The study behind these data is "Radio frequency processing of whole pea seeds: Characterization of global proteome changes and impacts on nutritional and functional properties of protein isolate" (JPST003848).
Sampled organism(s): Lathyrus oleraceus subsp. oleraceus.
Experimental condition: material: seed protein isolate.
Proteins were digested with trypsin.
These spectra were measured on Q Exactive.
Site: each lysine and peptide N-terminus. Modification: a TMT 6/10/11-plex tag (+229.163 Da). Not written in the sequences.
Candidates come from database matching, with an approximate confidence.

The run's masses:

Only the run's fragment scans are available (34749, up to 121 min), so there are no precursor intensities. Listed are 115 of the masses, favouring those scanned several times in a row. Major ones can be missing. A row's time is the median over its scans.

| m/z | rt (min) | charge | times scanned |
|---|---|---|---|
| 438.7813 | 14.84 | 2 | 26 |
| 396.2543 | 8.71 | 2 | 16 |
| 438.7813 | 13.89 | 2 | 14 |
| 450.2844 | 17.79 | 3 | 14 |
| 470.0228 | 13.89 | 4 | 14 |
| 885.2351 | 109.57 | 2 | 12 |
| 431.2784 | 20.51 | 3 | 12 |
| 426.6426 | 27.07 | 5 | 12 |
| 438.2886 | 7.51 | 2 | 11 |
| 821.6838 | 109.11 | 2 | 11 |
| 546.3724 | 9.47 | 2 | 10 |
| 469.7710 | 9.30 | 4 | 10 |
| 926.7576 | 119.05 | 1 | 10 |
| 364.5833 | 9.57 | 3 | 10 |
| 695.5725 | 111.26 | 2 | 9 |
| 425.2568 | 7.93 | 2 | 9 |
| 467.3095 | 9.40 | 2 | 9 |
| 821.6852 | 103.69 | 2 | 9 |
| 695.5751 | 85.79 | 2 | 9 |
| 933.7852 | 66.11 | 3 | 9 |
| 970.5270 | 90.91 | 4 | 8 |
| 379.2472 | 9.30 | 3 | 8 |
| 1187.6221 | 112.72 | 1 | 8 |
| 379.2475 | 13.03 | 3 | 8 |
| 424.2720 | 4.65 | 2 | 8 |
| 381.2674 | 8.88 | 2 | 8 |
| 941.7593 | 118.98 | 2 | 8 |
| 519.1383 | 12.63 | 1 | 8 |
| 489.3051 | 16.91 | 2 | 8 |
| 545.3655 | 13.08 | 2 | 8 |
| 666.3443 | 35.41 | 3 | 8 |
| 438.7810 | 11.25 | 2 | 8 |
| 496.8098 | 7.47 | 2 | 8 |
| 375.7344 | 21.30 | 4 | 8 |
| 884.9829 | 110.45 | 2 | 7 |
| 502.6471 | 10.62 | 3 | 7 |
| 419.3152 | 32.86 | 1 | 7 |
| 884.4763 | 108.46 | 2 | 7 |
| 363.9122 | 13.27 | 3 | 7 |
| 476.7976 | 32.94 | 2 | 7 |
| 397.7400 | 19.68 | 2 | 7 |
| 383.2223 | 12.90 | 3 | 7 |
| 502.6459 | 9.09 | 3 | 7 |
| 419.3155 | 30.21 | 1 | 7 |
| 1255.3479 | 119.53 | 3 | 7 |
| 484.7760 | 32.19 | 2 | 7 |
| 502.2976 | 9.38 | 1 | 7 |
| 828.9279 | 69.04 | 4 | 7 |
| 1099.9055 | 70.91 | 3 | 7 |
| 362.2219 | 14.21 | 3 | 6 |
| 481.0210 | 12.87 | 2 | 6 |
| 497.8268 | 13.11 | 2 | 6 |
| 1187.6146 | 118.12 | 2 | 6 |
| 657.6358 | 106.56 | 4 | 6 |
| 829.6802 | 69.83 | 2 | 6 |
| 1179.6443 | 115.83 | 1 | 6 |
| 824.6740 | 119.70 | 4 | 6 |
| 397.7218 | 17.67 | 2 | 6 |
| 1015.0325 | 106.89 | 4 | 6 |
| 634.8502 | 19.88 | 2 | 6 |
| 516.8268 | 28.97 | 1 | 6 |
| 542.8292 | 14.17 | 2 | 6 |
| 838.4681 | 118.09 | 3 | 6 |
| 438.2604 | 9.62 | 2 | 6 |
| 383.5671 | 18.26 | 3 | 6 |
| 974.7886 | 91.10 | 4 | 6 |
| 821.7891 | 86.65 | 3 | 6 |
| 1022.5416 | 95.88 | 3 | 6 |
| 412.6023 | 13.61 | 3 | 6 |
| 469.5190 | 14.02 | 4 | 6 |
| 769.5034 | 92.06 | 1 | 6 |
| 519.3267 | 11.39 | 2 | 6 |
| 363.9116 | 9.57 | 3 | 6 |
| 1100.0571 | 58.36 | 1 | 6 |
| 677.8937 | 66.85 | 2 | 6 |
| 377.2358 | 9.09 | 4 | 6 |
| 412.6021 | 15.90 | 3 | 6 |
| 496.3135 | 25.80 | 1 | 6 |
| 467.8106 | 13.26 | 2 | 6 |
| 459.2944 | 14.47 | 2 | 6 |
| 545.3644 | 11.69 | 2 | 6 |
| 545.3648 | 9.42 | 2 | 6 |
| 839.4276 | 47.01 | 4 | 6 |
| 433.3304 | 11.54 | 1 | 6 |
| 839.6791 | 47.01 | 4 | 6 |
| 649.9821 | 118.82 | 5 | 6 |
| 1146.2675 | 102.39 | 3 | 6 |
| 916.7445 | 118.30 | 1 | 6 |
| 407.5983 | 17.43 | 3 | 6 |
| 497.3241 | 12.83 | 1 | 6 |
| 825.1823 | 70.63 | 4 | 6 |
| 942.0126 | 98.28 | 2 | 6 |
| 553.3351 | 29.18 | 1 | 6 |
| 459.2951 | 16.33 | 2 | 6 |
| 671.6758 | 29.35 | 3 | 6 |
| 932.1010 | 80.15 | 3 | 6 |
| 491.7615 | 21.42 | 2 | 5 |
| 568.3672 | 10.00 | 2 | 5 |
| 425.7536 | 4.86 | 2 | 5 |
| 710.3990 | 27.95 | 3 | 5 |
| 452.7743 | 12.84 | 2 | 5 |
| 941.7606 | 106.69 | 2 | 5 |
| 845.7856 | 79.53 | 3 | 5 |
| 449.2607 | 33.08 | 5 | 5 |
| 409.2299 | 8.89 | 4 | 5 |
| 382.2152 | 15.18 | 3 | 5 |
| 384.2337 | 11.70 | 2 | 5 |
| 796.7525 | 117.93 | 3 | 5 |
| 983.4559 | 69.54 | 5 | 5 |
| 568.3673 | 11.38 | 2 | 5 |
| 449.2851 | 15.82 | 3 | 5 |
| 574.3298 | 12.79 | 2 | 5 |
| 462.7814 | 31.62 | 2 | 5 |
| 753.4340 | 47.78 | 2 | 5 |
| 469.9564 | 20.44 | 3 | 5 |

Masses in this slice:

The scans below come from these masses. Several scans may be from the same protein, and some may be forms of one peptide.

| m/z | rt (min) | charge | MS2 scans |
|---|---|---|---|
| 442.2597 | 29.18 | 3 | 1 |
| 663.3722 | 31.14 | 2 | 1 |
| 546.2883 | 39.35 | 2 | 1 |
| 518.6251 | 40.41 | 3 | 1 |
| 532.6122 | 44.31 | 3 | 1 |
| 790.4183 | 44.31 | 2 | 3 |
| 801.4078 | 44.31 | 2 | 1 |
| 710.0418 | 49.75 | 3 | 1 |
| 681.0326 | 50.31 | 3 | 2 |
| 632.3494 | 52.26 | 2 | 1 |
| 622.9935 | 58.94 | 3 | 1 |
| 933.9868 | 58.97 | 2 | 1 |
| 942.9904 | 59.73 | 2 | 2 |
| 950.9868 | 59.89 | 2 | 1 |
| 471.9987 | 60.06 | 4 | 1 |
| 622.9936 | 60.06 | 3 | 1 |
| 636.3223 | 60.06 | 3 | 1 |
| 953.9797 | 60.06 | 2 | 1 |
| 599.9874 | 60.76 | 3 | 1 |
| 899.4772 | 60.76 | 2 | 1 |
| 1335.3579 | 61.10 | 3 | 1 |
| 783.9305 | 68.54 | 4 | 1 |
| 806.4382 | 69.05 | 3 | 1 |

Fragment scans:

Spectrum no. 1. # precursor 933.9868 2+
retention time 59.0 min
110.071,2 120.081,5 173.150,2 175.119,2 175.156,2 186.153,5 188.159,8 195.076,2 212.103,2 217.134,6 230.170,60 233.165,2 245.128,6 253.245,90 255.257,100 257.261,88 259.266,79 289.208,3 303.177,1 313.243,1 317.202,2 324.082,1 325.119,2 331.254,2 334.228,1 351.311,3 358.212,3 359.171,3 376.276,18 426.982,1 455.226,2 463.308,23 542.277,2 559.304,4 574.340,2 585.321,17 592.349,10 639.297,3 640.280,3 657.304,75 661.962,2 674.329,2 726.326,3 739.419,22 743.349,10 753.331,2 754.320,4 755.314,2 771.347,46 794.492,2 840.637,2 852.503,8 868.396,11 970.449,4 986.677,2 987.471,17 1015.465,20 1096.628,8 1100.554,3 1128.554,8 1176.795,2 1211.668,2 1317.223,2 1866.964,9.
What each peak is:
ion	m/z
y_1 +K	376.276
y_2 +S	463.308
y_3 +E	592.349
y_4 +F	739.419
y_5 +I	852.503
y_7 +PF	1096.628
b_1 +S	317.202
b_3 +D(-18.01)Q	542.277
b_4 +D	657.304
b_5 +N	771.347
b_6 +P	868.396
b_7 +F	1015.465
b_8 +I	1128.554
y_3-H2O	574.340
b_4-H2O	639.297
b_4-NH3	640.280
b_5-H2O	753.331
b_5-NH3	754.320
a_1	289.208
a_5	743.349
a_7	987.471
a_8	1100.554
parent	1866.964
int. PFI	358.212
int. NPF	359.171
F immonium	120.081
intact tag	230.170
Candidates, best first: {"SD(-18.01)QDNPFIFESK": "75%", "SDQD(-18.01)NPFIFESK": "10%", "something unlisted": "15%"}
Protein: Cupin type-1 domain-containing protein (KIW84_050650, A0A9D5AEW2)

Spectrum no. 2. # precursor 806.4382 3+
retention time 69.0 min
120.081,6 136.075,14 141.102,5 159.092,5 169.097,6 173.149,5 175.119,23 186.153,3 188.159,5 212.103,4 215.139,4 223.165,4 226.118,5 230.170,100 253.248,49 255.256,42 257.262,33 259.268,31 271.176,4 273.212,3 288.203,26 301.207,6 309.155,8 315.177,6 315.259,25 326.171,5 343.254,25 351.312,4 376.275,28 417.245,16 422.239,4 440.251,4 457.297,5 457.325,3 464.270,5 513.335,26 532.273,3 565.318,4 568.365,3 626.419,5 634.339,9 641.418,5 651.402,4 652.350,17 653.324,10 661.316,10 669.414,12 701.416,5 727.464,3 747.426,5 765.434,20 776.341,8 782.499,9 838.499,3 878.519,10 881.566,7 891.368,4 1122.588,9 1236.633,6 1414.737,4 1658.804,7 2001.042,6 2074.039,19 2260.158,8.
What each peak is:
ion	m/z
y_1 +R	175.119
y_2 +L	288.203
y_3 +E	417.245
y_4 +D	532.273
y_5 +E	661.316
y_6 +D	776.341
y_7 +D	891.368
b_1 +L	343.254
b_4 +PAG	568.365
b_5 +T	669.414
b_6 +I	782.499
b_7 +V	881.566
b_16	2001.042
y_2-NH3	271.176
b_5-H2O	651.402
a_1	315.259
a_5	641.418
int. PAG	226.118
int. PAGTI	440.251
Y immonium	136.075
intact tag	230.170
Candidates, best first: {"LPAGTIVYLVNRDDEDELR": "99%"}
Protein: a variant or close relative of Cupin type-1 domain-containing protein (KIW84_050650, A0A9D5AEW2)

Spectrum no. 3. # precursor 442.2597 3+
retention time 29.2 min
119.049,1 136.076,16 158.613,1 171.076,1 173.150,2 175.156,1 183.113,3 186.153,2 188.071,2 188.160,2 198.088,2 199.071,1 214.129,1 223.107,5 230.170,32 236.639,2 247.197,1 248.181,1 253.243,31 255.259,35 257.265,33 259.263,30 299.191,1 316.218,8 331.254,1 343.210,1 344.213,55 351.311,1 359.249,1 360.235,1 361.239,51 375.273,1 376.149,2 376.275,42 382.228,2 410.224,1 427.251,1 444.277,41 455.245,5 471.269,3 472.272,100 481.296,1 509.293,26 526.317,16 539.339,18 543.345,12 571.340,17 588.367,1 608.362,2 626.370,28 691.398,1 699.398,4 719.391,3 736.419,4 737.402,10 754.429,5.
What each peak is:
ion	m/z
y_1 +K	376.275
y_2 +Y	539.339
y_3 +S	626.370
y_4 +Q	754.429
y_5++ +V	427.251
b_1 +N	344.213
b_2 +Q	472.272
b_3 +V	571.340
b_4 +Q	699.398
y_1-NH3	359.249
y_3-H2O	608.362
y_4-H2O	736.419
y_4-NH3	737.402
b_2-NH3	455.245
a_1	316.218
a_2	444.277
a_3	543.345
Y immonium	136.076
intact tag	230.170
Candidates, best first: {"NQVQSYK": "99%"}
Protein: a variant or close relative of Cupin type-1 domain-containing protein (KIW84_050650, A0A9D5AEW2)

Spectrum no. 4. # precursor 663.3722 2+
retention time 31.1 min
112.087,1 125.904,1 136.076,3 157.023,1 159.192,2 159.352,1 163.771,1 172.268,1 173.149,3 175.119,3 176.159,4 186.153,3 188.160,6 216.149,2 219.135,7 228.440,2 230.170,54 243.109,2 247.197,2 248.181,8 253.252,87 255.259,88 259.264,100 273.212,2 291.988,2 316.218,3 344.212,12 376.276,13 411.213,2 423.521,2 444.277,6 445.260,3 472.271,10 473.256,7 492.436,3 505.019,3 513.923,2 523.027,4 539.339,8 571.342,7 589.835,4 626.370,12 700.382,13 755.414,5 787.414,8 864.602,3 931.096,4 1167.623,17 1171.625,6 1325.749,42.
Compared with scan 3, this peptide measures about 0.97 Da heavier. Recurring here: scan 3's b_1, b_2, b_3, y_1, y_2 and y_3. Moved by the same mass: that scan's b_4 to 700.382, y_4 to 755.414.
What each peak is:
ion	m/z
y_1 +K	376.276
y_2 +Y	539.339
y_3 +S	626.370
y_4 +Q(+0.98)	755.414
b_1 +N	344.212
b_2 +Q	472.271
b_3 +V	571.342
b_4 +Q(+0.98)	700.382
b_5 +S	787.414
a_1	316.218
a_2	444.277
parent	1325.749
Y immonium	136.076
intact tag	230.170
Candidates, best first: {"NQVQ(+0.98)SYK": "90%"}
Protein: a variant or close relative of Cupin type-1 domain-containing protein (KIW84_050650, A0A9D5AEW2)

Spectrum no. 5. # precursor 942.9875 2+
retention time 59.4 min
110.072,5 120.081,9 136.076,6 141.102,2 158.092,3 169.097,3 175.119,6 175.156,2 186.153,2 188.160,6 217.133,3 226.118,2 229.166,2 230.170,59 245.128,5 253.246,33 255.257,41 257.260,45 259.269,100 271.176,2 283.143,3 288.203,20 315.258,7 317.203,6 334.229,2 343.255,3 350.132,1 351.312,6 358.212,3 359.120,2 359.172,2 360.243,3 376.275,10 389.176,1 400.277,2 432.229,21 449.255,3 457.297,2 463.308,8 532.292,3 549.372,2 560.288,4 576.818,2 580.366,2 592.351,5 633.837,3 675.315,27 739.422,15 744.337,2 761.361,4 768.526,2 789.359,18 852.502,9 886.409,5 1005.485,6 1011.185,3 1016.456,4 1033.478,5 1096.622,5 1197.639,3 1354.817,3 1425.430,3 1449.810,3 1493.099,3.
What each peak is:
ion	m/z
y_1 +K	376.275
y_2 +S	463.308
y_3 +E	592.351
y_4 +F	739.422
y_5 +I	852.502
y_7 +PF	1096.622
b_1 +S	317.203
b_2 +D	432.229
b_3 +Q	560.288
b_4 +D	675.315
b_5 +N	789.359
b_6 +P	886.409
b_7 +F	1033.478
b_7-NH3	1016.456
a_3	532.292
a_5	761.361
a_7	1005.485
int. PFI	358.212
int. DQD	359.120
int. NPF	359.172
F immonium	120.081
intact tag	230.170
Candidates, best first: {"SDQDNPFIFESK": "99%"}
Protein: Cupin type-1 domain-containing protein (KIW84_050650, A0A9D5AEW2)

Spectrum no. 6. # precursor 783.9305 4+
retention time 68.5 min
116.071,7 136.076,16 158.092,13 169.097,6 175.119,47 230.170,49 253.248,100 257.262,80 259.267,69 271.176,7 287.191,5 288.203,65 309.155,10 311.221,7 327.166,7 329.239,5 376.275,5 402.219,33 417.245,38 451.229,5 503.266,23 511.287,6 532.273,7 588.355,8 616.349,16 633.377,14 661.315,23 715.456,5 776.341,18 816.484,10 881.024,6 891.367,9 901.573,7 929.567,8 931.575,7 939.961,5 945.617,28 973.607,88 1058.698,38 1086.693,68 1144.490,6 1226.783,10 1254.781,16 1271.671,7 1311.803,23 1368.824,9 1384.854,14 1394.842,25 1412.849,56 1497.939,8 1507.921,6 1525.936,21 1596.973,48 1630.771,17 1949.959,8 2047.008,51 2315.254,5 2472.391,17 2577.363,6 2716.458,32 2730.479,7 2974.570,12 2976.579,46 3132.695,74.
What each peak is:
ion	m/z
y_1 +R	175.119
y_2 +L	288.203
y_3 +E	417.245
y_4 +D	532.273
y_5 +E	661.315
y_6 +D	776.341
y_7 +D	891.367
y_16++	939.961
y_17 +A	1949.959
y_18 +P	2047.008
b_1 +G	287.191
b_2 +D	402.219
b_3 +T	503.266
b_4 +I	616.349
b_5 +K	973.607
b_6 +L	1086.693
b_8 +PA	1254.781
b_9 +G	1311.803
b_10 +T	1412.849
b_11 +I	1525.936
b_12 +A	1596.973
b_19	2472.391
b_21 +ED	2716.458
y_1-NH3	158.092
y_2-NH3	271.176
y_9-NH3	1144.490
b_10-H2O	1394.842
b_11-H2O	1507.921
a_4	588.355
a_5	945.617
a_6	1058.698
a_8	1226.783
a_10	1384.854
a_11	1497.939
parent	3132.695
int. PA	169.097
int. PAGT	327.166
int. PAGTIA	511.287
Y immonium	136.076
intact tag	230.170
Candidates, best first: {"GDTIKLPAGTIAYLVNRDDEDELR": "99%"}
Protein: Cupin type-1 domain-containing protein (KIW84_050650, A0A9D5AEW2)

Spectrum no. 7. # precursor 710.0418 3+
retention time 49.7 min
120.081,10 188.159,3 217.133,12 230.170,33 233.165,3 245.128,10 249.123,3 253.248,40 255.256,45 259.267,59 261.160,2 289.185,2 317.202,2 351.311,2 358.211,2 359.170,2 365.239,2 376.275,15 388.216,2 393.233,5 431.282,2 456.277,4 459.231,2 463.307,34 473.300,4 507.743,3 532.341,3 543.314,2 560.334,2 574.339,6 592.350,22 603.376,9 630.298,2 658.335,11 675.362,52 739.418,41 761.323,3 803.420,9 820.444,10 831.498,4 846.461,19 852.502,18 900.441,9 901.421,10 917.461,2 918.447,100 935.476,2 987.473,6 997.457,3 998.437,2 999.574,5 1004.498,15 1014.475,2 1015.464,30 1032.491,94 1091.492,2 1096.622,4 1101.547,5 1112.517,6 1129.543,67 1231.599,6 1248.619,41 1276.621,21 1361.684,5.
Compared with scan 5, the neutral mass is about 243.14 Da heavier. The peaks in common include that scan's b_1, y_1, y_2, y_3, y_4, y_5 and y_7. Moved by the same mass: scan 5's b_2 to 675.362 (b_4 here), b_3 to 803.420 (b_5 here), b_4 to 918.447 (b_6 here), b_5 to 1032.491 (b_7 here), b_6 to 1129.543 (b_8 here).
What each peak is:
ion	m/z
y_1 +K	376.275
y_2 +S	463.307
y_3 +E	592.350
y_4 +F	739.418
y_5 +I	852.502
y_6 +F	999.574
y_7 +P	1096.622
b_1 +S	317.202
b_2 +R	473.300
b_3 +S	560.334
b_4 +D	675.362
b_5 +Q	803.420
b_6 +D	918.447
b_7 +N	1032.491
b_8 +P	1129.543
b_9 +F	1276.621
y_3-H2O	574.339
b_2-NH3	456.277
b_3-NH3	543.314
b_4-NH3	658.335
b_6-H2O	900.441
b_6-NH3	901.421
b_7-H2O	1014.475
b_7-NH3	1015.464
b_7-H2O++	507.743
b_8-NH3	1112.517
b_9-NH3++	630.298
a_3	532.341
a_7	1004.498
a_8	1101.547
a_9	1248.619
int. PF-CO	217.133
int. FI-CO	233.165
int. PF	245.128
int. FI	261.160
int. PFI	358.211
int. RSD	359.170
F immonium	120.081
intact tag	230.170
Candidates, best first: {"SRSDQDNPFIFESK": "99%"}
Protein: Cupin type-1 domain-containing protein (KIW84_050650, A0A9D5AEW2)

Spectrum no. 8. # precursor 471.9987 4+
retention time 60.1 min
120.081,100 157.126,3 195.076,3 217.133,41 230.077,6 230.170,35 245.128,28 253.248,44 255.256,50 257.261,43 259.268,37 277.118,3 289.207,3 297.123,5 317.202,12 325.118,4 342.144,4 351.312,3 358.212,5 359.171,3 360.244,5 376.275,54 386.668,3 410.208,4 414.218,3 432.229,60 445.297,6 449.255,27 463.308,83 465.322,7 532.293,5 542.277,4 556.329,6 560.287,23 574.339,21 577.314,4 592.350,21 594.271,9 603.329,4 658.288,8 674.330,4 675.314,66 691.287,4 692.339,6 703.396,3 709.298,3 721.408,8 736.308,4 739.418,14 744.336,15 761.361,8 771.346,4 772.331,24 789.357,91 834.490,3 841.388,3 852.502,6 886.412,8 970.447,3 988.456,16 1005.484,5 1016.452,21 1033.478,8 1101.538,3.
The same neutral mass as scan 5, at another charge. Recurring here: scan 5's b_5, b_6, b_7, y_1, y_2, y_3, y_4 and y_5.
What each peak is:
ion	m/z
y_1 +K	376.275
y_2 +S	463.308
y_3 +E	592.350
y_4 +F	739.418
y_5 +I	852.502
b_1 +S	317.202
b_2 +D	432.229
b_3 +Q	560.287
b_4 +D	675.314
b_5 +N	789.357
b_6 +P	886.412
b_7 +F	1033.478
y_2-H2O	445.297
y_3-H2O	574.339
y_4-H2O	721.408
y_5-H2O	834.490
b_2-H2O	414.218
b_3-H2O	542.277
b_4-NH3	658.288
b_5-H2O	771.346
b_5-NH3	772.331
b_7-NH3	1016.452
a_1	289.207
a_3	532.293
a_5	761.361
a_7	1005.484
int. PF-CO	217.133
int. DN	230.077
int. PF	245.128
int. FE	277.118
int. PFI	358.212
int. NPF	359.171
F immonium	120.081
intact tag	230.170
Candidates, best first: {"SDQDNPFIFESK": "99%"}
Protein: Cupin type-1 domain-containing protein (KIW84_050650, A0A9D5AEW2)

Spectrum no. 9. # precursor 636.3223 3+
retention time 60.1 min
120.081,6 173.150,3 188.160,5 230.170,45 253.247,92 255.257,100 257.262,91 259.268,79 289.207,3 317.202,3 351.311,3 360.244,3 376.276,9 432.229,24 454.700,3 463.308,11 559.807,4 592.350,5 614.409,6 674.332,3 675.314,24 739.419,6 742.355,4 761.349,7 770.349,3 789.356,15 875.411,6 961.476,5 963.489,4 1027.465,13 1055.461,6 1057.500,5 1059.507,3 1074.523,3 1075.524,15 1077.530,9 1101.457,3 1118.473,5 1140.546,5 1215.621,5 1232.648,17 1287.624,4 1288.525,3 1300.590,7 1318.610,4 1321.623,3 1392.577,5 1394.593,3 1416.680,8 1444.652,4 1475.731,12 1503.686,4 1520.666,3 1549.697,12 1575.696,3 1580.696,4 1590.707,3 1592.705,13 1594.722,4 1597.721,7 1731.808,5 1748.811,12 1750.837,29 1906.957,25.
What each peak is: no assignments
Candidates, best first: unknown

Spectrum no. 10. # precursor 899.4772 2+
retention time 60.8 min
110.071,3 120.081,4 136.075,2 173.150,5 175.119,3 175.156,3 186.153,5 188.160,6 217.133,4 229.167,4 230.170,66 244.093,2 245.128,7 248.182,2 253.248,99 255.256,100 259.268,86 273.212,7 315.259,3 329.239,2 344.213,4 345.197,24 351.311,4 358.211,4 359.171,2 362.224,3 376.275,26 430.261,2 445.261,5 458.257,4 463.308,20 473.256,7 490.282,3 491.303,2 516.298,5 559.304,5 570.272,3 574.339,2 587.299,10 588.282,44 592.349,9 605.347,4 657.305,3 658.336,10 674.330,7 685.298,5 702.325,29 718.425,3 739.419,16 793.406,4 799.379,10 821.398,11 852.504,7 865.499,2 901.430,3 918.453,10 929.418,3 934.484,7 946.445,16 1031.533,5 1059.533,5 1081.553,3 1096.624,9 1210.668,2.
Compared with scan 5, this peptide measures about 87.02 Da lighter. The peaks in common include that scan's y_1, y_2, y_3, y_4, y_5 and y_7. Moved by the same mass: scan 5's b_3 to 473.256 (b_2 here), b_4 to 588.282 (b_3 here), b_5 to 702.325 (b_4 here), b_6 to 799.379 (b_5 here), b_7 to 946.445 (b_6 here).
What each peak is:
ion	m/z
y_1 +K	376.275
y_2 +S	463.308
y_3 +E	592.349
y_4 +F	739.419
y_5 +I	852.504
y_7 +PF	1096.624
y_8 +N	1210.668
b_1 +D	345.197
b_2 +Q	473.256
b_3 +D	588.282
b_4 +N	702.325
b_5 +P	799.379
b_6 +F	946.445
b_7 +I	1059.533
y_3-H2O	574.339
b_3-H2O	570.272
b_4-NH3	685.298
b_6-NH3	929.418
a_2	445.261
a_4	674.330
a_6	918.453
a_7	1031.533
int. PFI	358.211
int. NPF	359.171
F immonium	120.081
intact tag	230.170
Candidates, best first: {"DQDNPFIFESK": "99%"}
Protein: Cupin type-1 domain-containing protein (KIW84_050650, A0A9D5AEW2)

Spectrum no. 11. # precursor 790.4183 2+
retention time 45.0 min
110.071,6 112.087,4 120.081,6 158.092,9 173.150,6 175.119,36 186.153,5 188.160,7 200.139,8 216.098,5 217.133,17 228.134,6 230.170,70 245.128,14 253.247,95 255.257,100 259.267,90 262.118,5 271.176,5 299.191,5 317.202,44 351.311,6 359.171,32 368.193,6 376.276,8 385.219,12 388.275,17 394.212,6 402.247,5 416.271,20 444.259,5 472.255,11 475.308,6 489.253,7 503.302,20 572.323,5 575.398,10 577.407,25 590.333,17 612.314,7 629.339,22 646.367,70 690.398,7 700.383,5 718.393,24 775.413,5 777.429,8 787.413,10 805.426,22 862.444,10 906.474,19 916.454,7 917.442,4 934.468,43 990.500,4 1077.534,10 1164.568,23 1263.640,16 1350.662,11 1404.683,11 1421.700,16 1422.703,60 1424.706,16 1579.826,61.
What each peak is:
ion	m/z
y_1 +R	175.119
y_3 +NL	402.247
y_5 +PF	646.367
y_6 +E	775.413
y_7 +S	862.444
y_8 +Q	990.500
y_9 +S	1077.534
y_10 +S	1164.568
y_11 +V	1263.640
b_1 +S	317.202
b_2 +V	416.271
b_3 +S	503.302
b_4 +S	590.333
b_5 +Q	718.393
b_6 +S	805.426
b_7 +E	934.468
y_1-NH3	158.092
y_2-NH3	271.176
y_3-NH3	385.219
y_5-NH3	629.339
b_4-H2O	572.323
b_5-H2O	700.383
b_6-H2O	787.413
b_7-H2O	916.454
b_7-NH3	917.442
a_2	388.275
a_3	475.308
a_5	690.398
a_6	777.429
a_7	906.474
parent	1579.826
int. PFN	359.171
int. PFNL	472.255
R-NH3 immonium	112.087
F immonium	120.081
intact tag	230.170
Candidates, best first: {"SVSSQSEPFNLR": "99%"}
Protein: a variant or close relative of Cupin type-1 domain-containing protein (KIW84_050650, A0A9D5AEW2)

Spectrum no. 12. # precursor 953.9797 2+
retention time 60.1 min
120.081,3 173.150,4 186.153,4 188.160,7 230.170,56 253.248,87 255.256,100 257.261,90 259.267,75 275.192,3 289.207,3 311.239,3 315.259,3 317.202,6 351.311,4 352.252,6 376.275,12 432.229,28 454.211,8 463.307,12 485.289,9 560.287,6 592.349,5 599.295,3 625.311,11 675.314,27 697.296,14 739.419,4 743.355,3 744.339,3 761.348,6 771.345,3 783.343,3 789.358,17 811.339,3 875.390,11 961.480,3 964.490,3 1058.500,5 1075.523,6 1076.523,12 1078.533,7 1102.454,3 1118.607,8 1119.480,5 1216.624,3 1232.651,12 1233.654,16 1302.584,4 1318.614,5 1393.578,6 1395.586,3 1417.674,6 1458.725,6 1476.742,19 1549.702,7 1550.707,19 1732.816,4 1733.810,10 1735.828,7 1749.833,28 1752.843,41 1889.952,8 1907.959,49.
What each peak is: no assignments
Candidates, best first: unidentified

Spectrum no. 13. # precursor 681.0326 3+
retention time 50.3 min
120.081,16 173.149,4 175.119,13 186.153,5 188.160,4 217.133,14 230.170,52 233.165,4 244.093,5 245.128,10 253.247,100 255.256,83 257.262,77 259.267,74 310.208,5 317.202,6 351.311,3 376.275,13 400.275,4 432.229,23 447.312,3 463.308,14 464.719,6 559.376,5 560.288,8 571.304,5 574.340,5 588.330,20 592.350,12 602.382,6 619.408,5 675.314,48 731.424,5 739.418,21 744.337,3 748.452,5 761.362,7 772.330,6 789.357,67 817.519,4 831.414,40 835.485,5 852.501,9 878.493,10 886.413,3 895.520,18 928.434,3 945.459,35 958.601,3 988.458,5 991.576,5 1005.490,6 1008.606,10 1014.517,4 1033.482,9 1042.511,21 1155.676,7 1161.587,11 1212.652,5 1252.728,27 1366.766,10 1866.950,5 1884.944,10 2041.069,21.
Compared with scan 8, the neutral mass is about 156.11 Da heavier. Shared peaks include that scan's b_1, b_2, b_3, b_4, b_5, b_6 and b_7. Shifted by that mass: scan 8's y_2 to 619.408 (y_3 here), y_3 to 748.452 (y_4 here), y_4 to 895.520 (y_5 here), y_5 to 1008.606 (y_6 here).
What each peak is:
ion	m/z
y_1 +R	175.119
y_3 +SK	619.408
y_3++	310.208
y_4 +E	748.452
y_5 +F	895.520
y_6 +I	1008.606
y_7 +F	1155.676
y_8 +P	1252.728
y_9 +N	1366.766
b_1 +S	317.202
b_2 +D	432.229
b_3 +Q	560.288
b_4 +D	675.314
b_5 +N	789.357
b_6 +P	886.413
b_7 +F	1033.482
b_12	1866.950
y_3-NH3	602.382
y_4-NH3	731.424
y_5-NH3	878.493
y_6-NH3	991.576
b_5-NH3	772.330
a_5	761.362
a_7	1005.490
parent	2041.069
int. ESK	574.340
F immonium	120.081
intact tag	230.170
Candidates, best first: {"SDQDNPFIFESKR": "99%"}
Protein: Cupin type-1 domain-containing protein (KIW84_050650, A0A9D5AEW2)

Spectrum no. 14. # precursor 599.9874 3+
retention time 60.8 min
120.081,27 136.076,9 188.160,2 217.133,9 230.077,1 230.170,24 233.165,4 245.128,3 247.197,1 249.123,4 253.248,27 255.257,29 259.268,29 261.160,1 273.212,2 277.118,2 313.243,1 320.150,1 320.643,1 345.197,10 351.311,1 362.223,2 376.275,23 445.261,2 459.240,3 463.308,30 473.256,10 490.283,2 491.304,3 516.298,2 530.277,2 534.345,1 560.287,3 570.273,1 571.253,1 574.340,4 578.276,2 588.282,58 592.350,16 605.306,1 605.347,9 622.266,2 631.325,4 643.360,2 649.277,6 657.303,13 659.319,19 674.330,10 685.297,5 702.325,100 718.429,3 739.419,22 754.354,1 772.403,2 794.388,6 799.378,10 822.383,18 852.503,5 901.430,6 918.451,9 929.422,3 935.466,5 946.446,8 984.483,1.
Same neutral mass as scan 10, in a different charge state and at about the same time. Recurring here: scan 10's b_4, b_5, b_6, y_1, y_2, y_3, y_4 and y_5.
What each peak is:
ion	m/z
y_1 +K	376.275
y_2 +S	463.308
y_3 +E	592.350
y_4 +F	739.419
y_5 +I	852.503
b_1 +D	345.197
b_2 +Q	473.256
b_3 +D	588.282
b_4 +N	702.325
b_5 +P	799.378
b_6 +F	946.446
y_3-H2O	574.340
b_3-H2O	570.273
b_3-NH3	571.253
b_4-NH3	685.297
b_6-NH3	929.422
a_2	445.261
a_3	560.287
a_4	674.330
a_6	918.451
int. PF-CO	217.133
int. DN	230.077
int. FI-CO	233.165
int. PF	245.128
int. FE-CO	249.123
int. FI	261.160
int. FE	277.118
F immonium	120.081
intact tag	230.170
Candidates, best first: {"DQDNPFIFESK": "99%"}
Protein: Cupin type-1 domain-containing protein (KIW84_050650, A0A9D5AEW2)

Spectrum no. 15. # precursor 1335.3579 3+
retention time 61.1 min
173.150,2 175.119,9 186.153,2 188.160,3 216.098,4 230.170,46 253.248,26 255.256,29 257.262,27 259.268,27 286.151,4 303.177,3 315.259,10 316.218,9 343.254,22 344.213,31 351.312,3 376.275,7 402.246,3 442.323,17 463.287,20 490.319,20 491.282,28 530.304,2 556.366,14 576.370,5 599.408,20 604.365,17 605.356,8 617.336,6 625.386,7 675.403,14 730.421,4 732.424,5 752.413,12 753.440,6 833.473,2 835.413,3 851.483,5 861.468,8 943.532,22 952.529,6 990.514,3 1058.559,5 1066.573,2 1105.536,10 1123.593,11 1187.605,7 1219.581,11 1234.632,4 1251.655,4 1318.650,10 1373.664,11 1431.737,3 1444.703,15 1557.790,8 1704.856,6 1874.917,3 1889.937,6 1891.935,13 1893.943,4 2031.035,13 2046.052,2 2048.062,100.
What each peak is:
ion	m/z
y_1 +R	175.119
b_1 +N	344.213
b_2 +F	491.282
b_3 +L	604.365
b_4 +A	675.403
b_5 +G	732.424
b_6 +E	861.468
b_7 +E	990.514
b_8 +D	1105.536
b_9 +N	1219.581
b_10 +V	1318.650
b_11 +I	1431.737
a_1	316.218
a_2	463.287
a_3	576.370
a_6	833.473
int. GSA	216.098
int. IQK	599.408
intact tag	230.170
Candidates, best first: {"NFLAGEEDNVISQIQKPVEDLTFPGSAQEVDR": "90%"}
Protein: a variant or close relative of Cupin type-1 domain-containing protein (KIW84_050650, A0A9D5AEW2)

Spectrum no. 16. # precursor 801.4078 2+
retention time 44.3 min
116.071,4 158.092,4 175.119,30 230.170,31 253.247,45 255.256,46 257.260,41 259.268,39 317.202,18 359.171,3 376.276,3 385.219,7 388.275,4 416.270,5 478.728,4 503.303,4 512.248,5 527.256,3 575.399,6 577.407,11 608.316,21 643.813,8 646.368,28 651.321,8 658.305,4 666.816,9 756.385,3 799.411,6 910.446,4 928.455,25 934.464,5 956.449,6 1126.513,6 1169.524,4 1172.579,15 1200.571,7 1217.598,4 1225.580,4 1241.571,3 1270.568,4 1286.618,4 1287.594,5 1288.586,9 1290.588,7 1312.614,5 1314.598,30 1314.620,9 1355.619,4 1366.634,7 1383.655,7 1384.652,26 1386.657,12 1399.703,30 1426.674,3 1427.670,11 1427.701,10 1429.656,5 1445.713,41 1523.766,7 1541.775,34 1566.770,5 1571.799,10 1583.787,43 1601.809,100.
What each peak is:
ion	m/z
y_1 +R	175.119
y_5	646.368
b_1 +S	317.202
b_2 +V	416.270
b_3 +S	503.303
b_7	956.449
b_9 +PF	1200.571
b_10 +N	1314.620
b_11 +L	1427.701
y_1-NH3	158.092
y_3-NH3	385.219
y_10-NH3	1169.524
a_2	388.275
a_7	928.455
a_9	1172.579
a_10	1286.618
a_11	1399.703
parent	1601.809
intact tag	230.170
Candidates, best first: {"SVSSQSEPFNLR, carrying a sodium ion in place of a proton (+21.982 Da) at an undetermined site": "40%", "something unlisted": "60%"}
Protein: a variant or close relative of Cupin type-1 domain-containing protein (KIW84_050650, A0A9D5AEW2), if the peptide is right

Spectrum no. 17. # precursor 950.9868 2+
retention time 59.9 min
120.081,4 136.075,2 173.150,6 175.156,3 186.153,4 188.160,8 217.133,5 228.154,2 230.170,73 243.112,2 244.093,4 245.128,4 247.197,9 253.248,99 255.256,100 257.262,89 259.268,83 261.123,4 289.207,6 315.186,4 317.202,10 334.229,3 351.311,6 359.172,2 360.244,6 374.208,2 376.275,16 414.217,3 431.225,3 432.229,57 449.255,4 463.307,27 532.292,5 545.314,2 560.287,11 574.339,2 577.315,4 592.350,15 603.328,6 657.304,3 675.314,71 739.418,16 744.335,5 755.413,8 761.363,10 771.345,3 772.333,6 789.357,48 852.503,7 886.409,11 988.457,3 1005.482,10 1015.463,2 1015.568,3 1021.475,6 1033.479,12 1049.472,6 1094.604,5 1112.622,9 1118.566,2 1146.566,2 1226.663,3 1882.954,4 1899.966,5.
What each peak is: no assignments
Candidates, best first: no reliable match

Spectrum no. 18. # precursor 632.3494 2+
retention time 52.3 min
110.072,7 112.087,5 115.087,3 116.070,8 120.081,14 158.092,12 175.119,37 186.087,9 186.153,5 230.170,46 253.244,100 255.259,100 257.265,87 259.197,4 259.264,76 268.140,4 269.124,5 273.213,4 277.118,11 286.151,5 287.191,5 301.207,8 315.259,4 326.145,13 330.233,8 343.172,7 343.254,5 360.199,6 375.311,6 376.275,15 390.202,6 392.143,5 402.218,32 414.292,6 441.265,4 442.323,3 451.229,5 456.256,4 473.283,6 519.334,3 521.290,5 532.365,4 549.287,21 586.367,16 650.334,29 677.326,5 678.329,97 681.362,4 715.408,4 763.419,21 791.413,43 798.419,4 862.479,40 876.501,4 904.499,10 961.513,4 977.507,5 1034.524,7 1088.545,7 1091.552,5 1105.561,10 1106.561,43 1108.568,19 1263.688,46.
What each peak is:
ion	m/z
y_1 +R	175.119
y_3 +GQ	360.199
y_4 +L	473.283
y_5 +L	586.367
y_6 +E	715.408
y_7 +F	862.479
y_8 +D	977.507
b_1 +G	287.191
b_2 +D	402.218
b_3 +F	549.287
b_4 +E	678.329
b_5 +L	791.413
b_6 +L	904.499
b_7 +G	961.513
y_1-NH3	158.092
y_2-NH3	286.151
y_3-NH3	343.172
y_4-NH3	456.256
a_1	259.197
a_3	521.290
a_4	650.334
a_5	763.419
a_6	876.501
parent	1263.688
int. FEL	390.202
int. DFE	392.143
R-NH3 immonium	112.087
F immonium	120.081
intact tag	230.170
Candidates, best first: {"GDFELLGQR": "99%"}
Protein: a variant or close relative of Cupin type-1 domain-containing protein (KIW84_050650, A0A9D5AEW2)

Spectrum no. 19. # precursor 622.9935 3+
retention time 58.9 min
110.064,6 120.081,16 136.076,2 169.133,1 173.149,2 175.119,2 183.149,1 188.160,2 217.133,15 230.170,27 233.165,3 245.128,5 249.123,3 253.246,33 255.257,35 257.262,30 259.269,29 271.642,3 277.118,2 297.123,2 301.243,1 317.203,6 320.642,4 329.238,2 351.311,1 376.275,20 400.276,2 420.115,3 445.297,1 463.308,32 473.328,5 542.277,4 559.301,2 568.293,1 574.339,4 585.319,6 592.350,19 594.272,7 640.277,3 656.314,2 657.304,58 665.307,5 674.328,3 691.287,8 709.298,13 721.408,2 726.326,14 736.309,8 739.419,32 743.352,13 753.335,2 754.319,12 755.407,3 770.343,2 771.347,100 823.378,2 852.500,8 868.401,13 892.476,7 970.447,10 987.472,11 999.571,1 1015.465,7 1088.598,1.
Compared with scan 5, the neutral mass is about 18.00 Da lighter. Recurring here: scan 5's b_1, y_1, y_2, y_3, y_4 and y_5. Moved by the same mass: that scan's b_3 to 542.277, b_4 to 657.304, b_5 to 771.347, b_6 to 868.401, b_7 to 1015.465.
What each peak is:
ion	m/z
y_1 +K	376.275
y_2 +S	463.308
y_3 +E	592.350
y_4 +F	739.419
y_5 +I	852.500
y_6 +F	999.571
b_1 +S	317.203
b_3 +D(-18.01)Q	542.277
b_4 +D	657.304
b_5 +N	771.347
b_6 +P	868.401
b_7 +F	1015.465
y_2-H2O	445.297
y_3-H2O	574.339
y_4-H2O	721.408
b_4-NH3	640.277
b_5-H2O	753.335
b_5-NH3	754.319
a_5	743.352
a_7	987.472
int. PF-CO	217.133
int. PF	245.128
int. FE-CO	249.123
int. FE	277.118
F immonium	120.081
intact tag	230.170
Candidates, best first: {"SD(-18.01)QDNPFIFESK": "85%", "something unlisted": "15%"}
Protein: Cupin type-1 domain-containing protein (KIW84_050650, A0A9D5AEW2)

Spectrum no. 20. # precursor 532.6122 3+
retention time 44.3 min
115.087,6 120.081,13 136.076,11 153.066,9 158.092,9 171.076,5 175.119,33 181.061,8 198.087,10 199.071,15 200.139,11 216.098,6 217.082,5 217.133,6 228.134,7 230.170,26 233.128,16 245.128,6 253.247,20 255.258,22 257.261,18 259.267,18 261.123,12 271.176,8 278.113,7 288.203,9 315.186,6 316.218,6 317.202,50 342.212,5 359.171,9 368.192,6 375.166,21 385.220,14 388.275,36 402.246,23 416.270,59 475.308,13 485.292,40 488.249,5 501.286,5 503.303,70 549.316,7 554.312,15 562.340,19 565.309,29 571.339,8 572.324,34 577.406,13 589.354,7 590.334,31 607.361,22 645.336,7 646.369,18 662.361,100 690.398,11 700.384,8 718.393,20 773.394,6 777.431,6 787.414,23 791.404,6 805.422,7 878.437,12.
Relative to scan 11, the neutral mass is about 15.99 Da heavier. Recurring here: that scan's b_1, b_2, b_3, b_4, b_5, b_6, y_1 and y_3. Moved by the same mass: that scan's y_5 to 662.361, y_6 to 791.404, y_7 to 878.437.
What each peak is:
ion	m/z
y_1 +R	175.119
y_2 +L	288.203
y_3 +N	402.246
y_4 +F	549.316
y_5 +P(+15.99)	662.361
y_6 +E	791.404
y_7 +S	878.437
b_1 +S	317.202
b_2 +V	416.270
b_3 +S	503.303
b_4 +S	590.334
b_5 +Q	718.393
b_6 +S	805.422
y_1-NH3	158.092
y_2-NH3	271.176
y_3-NH3	385.220
y_5-NH3	645.336
y_6-H2O	773.394
b_3-H2O	485.292
b_4-H2O	572.324
b_5-H2O	700.384
b_6-H2O	787.414
a_2	388.275
a_3	475.308
a_4	562.340
a_5	690.398
a_6	777.431
int. SQ-H2O	198.087
int. SE-H2O	199.071
int. NL-CO	200.139
int. SQ	216.098
int. SE	217.082
int. NL	228.134
int. P(+15.99)F-CO	233.128
int. P(+15.99)F	261.123
int. P(+15.99)FN	375.166
int. P(+15.99)FNL	488.249
F immonium	120.081
intact tag	230.170
Candidates, best first: {"SVSSQSEP(+15.99)FNLR": "70%", "something unlisted": "30%"}
Protein: a variant or close relative of Cupin type-1 domain-containing protein (KIW84_050650, A0A9D5AEW2), if the peptide is right

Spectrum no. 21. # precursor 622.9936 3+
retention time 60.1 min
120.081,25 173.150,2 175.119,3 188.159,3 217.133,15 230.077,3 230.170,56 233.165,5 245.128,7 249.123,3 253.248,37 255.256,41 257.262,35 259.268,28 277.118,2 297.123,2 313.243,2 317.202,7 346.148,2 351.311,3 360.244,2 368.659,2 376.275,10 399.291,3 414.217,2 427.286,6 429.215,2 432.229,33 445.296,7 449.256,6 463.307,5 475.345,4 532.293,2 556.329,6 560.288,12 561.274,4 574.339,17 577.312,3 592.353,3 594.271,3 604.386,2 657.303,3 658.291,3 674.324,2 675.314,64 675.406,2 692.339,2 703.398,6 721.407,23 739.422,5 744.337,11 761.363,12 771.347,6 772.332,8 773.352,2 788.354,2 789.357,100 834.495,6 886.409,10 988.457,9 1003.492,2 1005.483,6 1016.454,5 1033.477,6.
What each peak is: no assignments
Candidates, best first: unassigned

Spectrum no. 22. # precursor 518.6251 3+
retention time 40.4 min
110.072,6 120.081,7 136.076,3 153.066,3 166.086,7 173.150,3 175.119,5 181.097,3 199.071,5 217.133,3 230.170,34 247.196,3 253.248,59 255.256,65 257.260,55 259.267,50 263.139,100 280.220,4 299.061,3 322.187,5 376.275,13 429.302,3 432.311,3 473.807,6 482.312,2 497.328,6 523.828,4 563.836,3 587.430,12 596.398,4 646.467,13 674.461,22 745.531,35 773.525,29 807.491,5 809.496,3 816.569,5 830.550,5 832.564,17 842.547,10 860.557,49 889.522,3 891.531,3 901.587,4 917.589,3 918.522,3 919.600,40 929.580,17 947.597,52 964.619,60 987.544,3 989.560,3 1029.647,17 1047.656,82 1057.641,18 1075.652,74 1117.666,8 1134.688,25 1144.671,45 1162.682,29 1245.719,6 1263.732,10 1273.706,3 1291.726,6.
What each peak is:
ion	m/z
y_1 +F	166.086
y_2 +P	263.139
b_1 +K	587.430
b_2 +S	674.461
b_3 +V	773.525
b_4 +S	860.557
b_5 +S	947.597
b_6 +Q	1075.652
b_7 +S	1162.682
b_8 +E	1291.726
b_4-H2O	842.547
b_5-H2O	929.580
b_6-H2O	1057.641
b_7-H2O	1144.671
b_8-H2O	1273.706
a_2	646.467
a_3	745.531
a_4	832.564
a_5	919.600
a_6	1047.656
a_7	1134.688
a_8	1263.732
F immonium	120.081
intact tag	230.170
Candidates, best first: {"KSVSSQSEPF": "99%"}
Protein: a variant or close relative of Cupin type-1 domain-containing protein (KIW84_050650, A0A9D5AEW2)

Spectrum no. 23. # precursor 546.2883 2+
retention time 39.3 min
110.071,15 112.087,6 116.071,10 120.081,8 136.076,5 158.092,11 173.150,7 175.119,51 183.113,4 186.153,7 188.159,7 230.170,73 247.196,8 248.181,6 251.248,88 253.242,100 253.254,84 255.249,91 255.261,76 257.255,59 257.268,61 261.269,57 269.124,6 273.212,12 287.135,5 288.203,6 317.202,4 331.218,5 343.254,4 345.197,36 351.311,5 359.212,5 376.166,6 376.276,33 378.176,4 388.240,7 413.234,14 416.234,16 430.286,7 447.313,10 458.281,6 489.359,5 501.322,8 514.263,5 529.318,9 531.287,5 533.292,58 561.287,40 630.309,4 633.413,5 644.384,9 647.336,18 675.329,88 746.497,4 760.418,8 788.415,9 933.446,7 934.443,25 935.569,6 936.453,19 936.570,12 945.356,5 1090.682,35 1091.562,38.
What each peak is:
ion	m/z
y_1 +R	175.119
y_4 +NLE	531.287
b_1 +D	345.197
b_3 +S(-18.01)F	561.287
b_4 +N	675.329
b_5 +L	788.415
y_1-NH3	158.092
y_2-NH3	287.135
y_4-NH3	514.263
a_1	317.202
a_3	533.292
a_4	647.336
a_5	760.418
parent	1091.562
R-NH3 immonium	112.087
F immonium	120.081
intact tag	230.170
Candidates, best first: {"DS(-18.01)FNLER": "85%", "something unlisted": "15%"}
Protein: Cupin type-1 domain-containing protein (KIW84_050650, A0A9D5AEW2)

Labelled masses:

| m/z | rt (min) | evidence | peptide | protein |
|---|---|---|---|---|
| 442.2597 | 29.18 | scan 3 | NQVQSYK | a variant or close relative of Cupin type-1 domain-containing protein (A0A9D5AEW2) |
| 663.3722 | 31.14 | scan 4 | NQVQ(+0.98)SYK | a variant or close relative of Cupin type-1 domain-containing protein (A0A9D5AEW2) |
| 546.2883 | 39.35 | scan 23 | DS(-18.01)FNLER | Cupin type-1 domain-containing protein (A0A9D5AEW2) |
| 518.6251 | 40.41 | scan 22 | KSVSSQSEPF | a variant or close relative of Cupin type-1 domain-containing protein (A0A9D5AEW2) |
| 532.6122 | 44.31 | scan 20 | SVSSQSEP(+15.99)FNLR (uncertain) | a variant or close relative of Cupin type-1 domain-containing protein (A0A9D5AEW2), if the peptide is right |
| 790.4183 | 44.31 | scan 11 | SVSSQSEPFNLR | a variant or close relative of Cupin type-1 domain-containing protein (A0A9D5AEW2) |
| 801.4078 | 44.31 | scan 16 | SVSSQSEPFNLR + a sodium ion in place of a proton (+21.982 Da) (site open) (only a guess) | a variant or close relative of Cupin type-1 domain-containing protein (A0A9D5AEW2), if the peptide is right |
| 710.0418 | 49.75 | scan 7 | SRSDQDNPFIFESK | Cupin type-1 domain-containing protein (A0A9D5AEW2) |
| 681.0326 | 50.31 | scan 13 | SDQDNPFIFESKR | Cupin type-1 domain-containing protein (A0A9D5AEW2) |
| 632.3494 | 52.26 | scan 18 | GDFELLGQR | a variant or close relative of Cupin type-1 domain-containing protein (A0A9D5AEW2) |
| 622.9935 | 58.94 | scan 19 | SD(-18.01)QDNPFIFESK | Cupin type-1 domain-containing protein (A0A9D5AEW2) |
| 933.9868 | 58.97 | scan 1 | SD(-18.01)QDNPFIFESK (site uncertain) | Cupin type-1 domain-containing protein (A0A9D5AEW2) |
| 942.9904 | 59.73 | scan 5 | SDQDNPFIFESK | Cupin type-1 domain-containing protein (A0A9D5AEW2) |
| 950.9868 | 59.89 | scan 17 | not assigned | - |
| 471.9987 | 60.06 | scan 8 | SDQDNPFIFESK | Cupin type-1 domain-containing protein (A0A9D5AEW2) |
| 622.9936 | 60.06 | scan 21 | not assigned | - |
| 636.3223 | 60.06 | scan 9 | not assigned | - |
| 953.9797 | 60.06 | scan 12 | not assigned | - |
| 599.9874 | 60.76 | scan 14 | DQDNPFIFESK | Cupin type-1 domain-containing protein (A0A9D5AEW2) |
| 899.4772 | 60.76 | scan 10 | DQDNPFIFESK | Cupin type-1 domain-containing protein (A0A9D5AEW2) |
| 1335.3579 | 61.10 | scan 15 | NFLAGEEDNVISQIQKPVEDLTFPGSAQEVDR | a variant or close relative of Cupin type-1 domain-containing protein (A0A9D5AEW2) |
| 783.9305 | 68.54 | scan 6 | GDTIKLPAGTIAYLVNRDDEDELR | Cupin type-1 domain-containing protein (A0A9D5AEW2) |
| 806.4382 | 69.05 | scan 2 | LPAGTIVYLVNRDDEDELR | a variant or close relative of Cupin type-1 domain-containing protein (A0A9D5AEW2) |

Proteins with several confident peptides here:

- Scans 1, 2, 3, 4, 5, 6, 7, 8, 10, 11, 13, 14, 15, 18, 19, 22 and 23: 12 peptides of Cupin type-1 domain-containing protein (KIW84_050650, A0A9D5AEW2) or of its close relatives. Scans 16 and 20 may belong here too.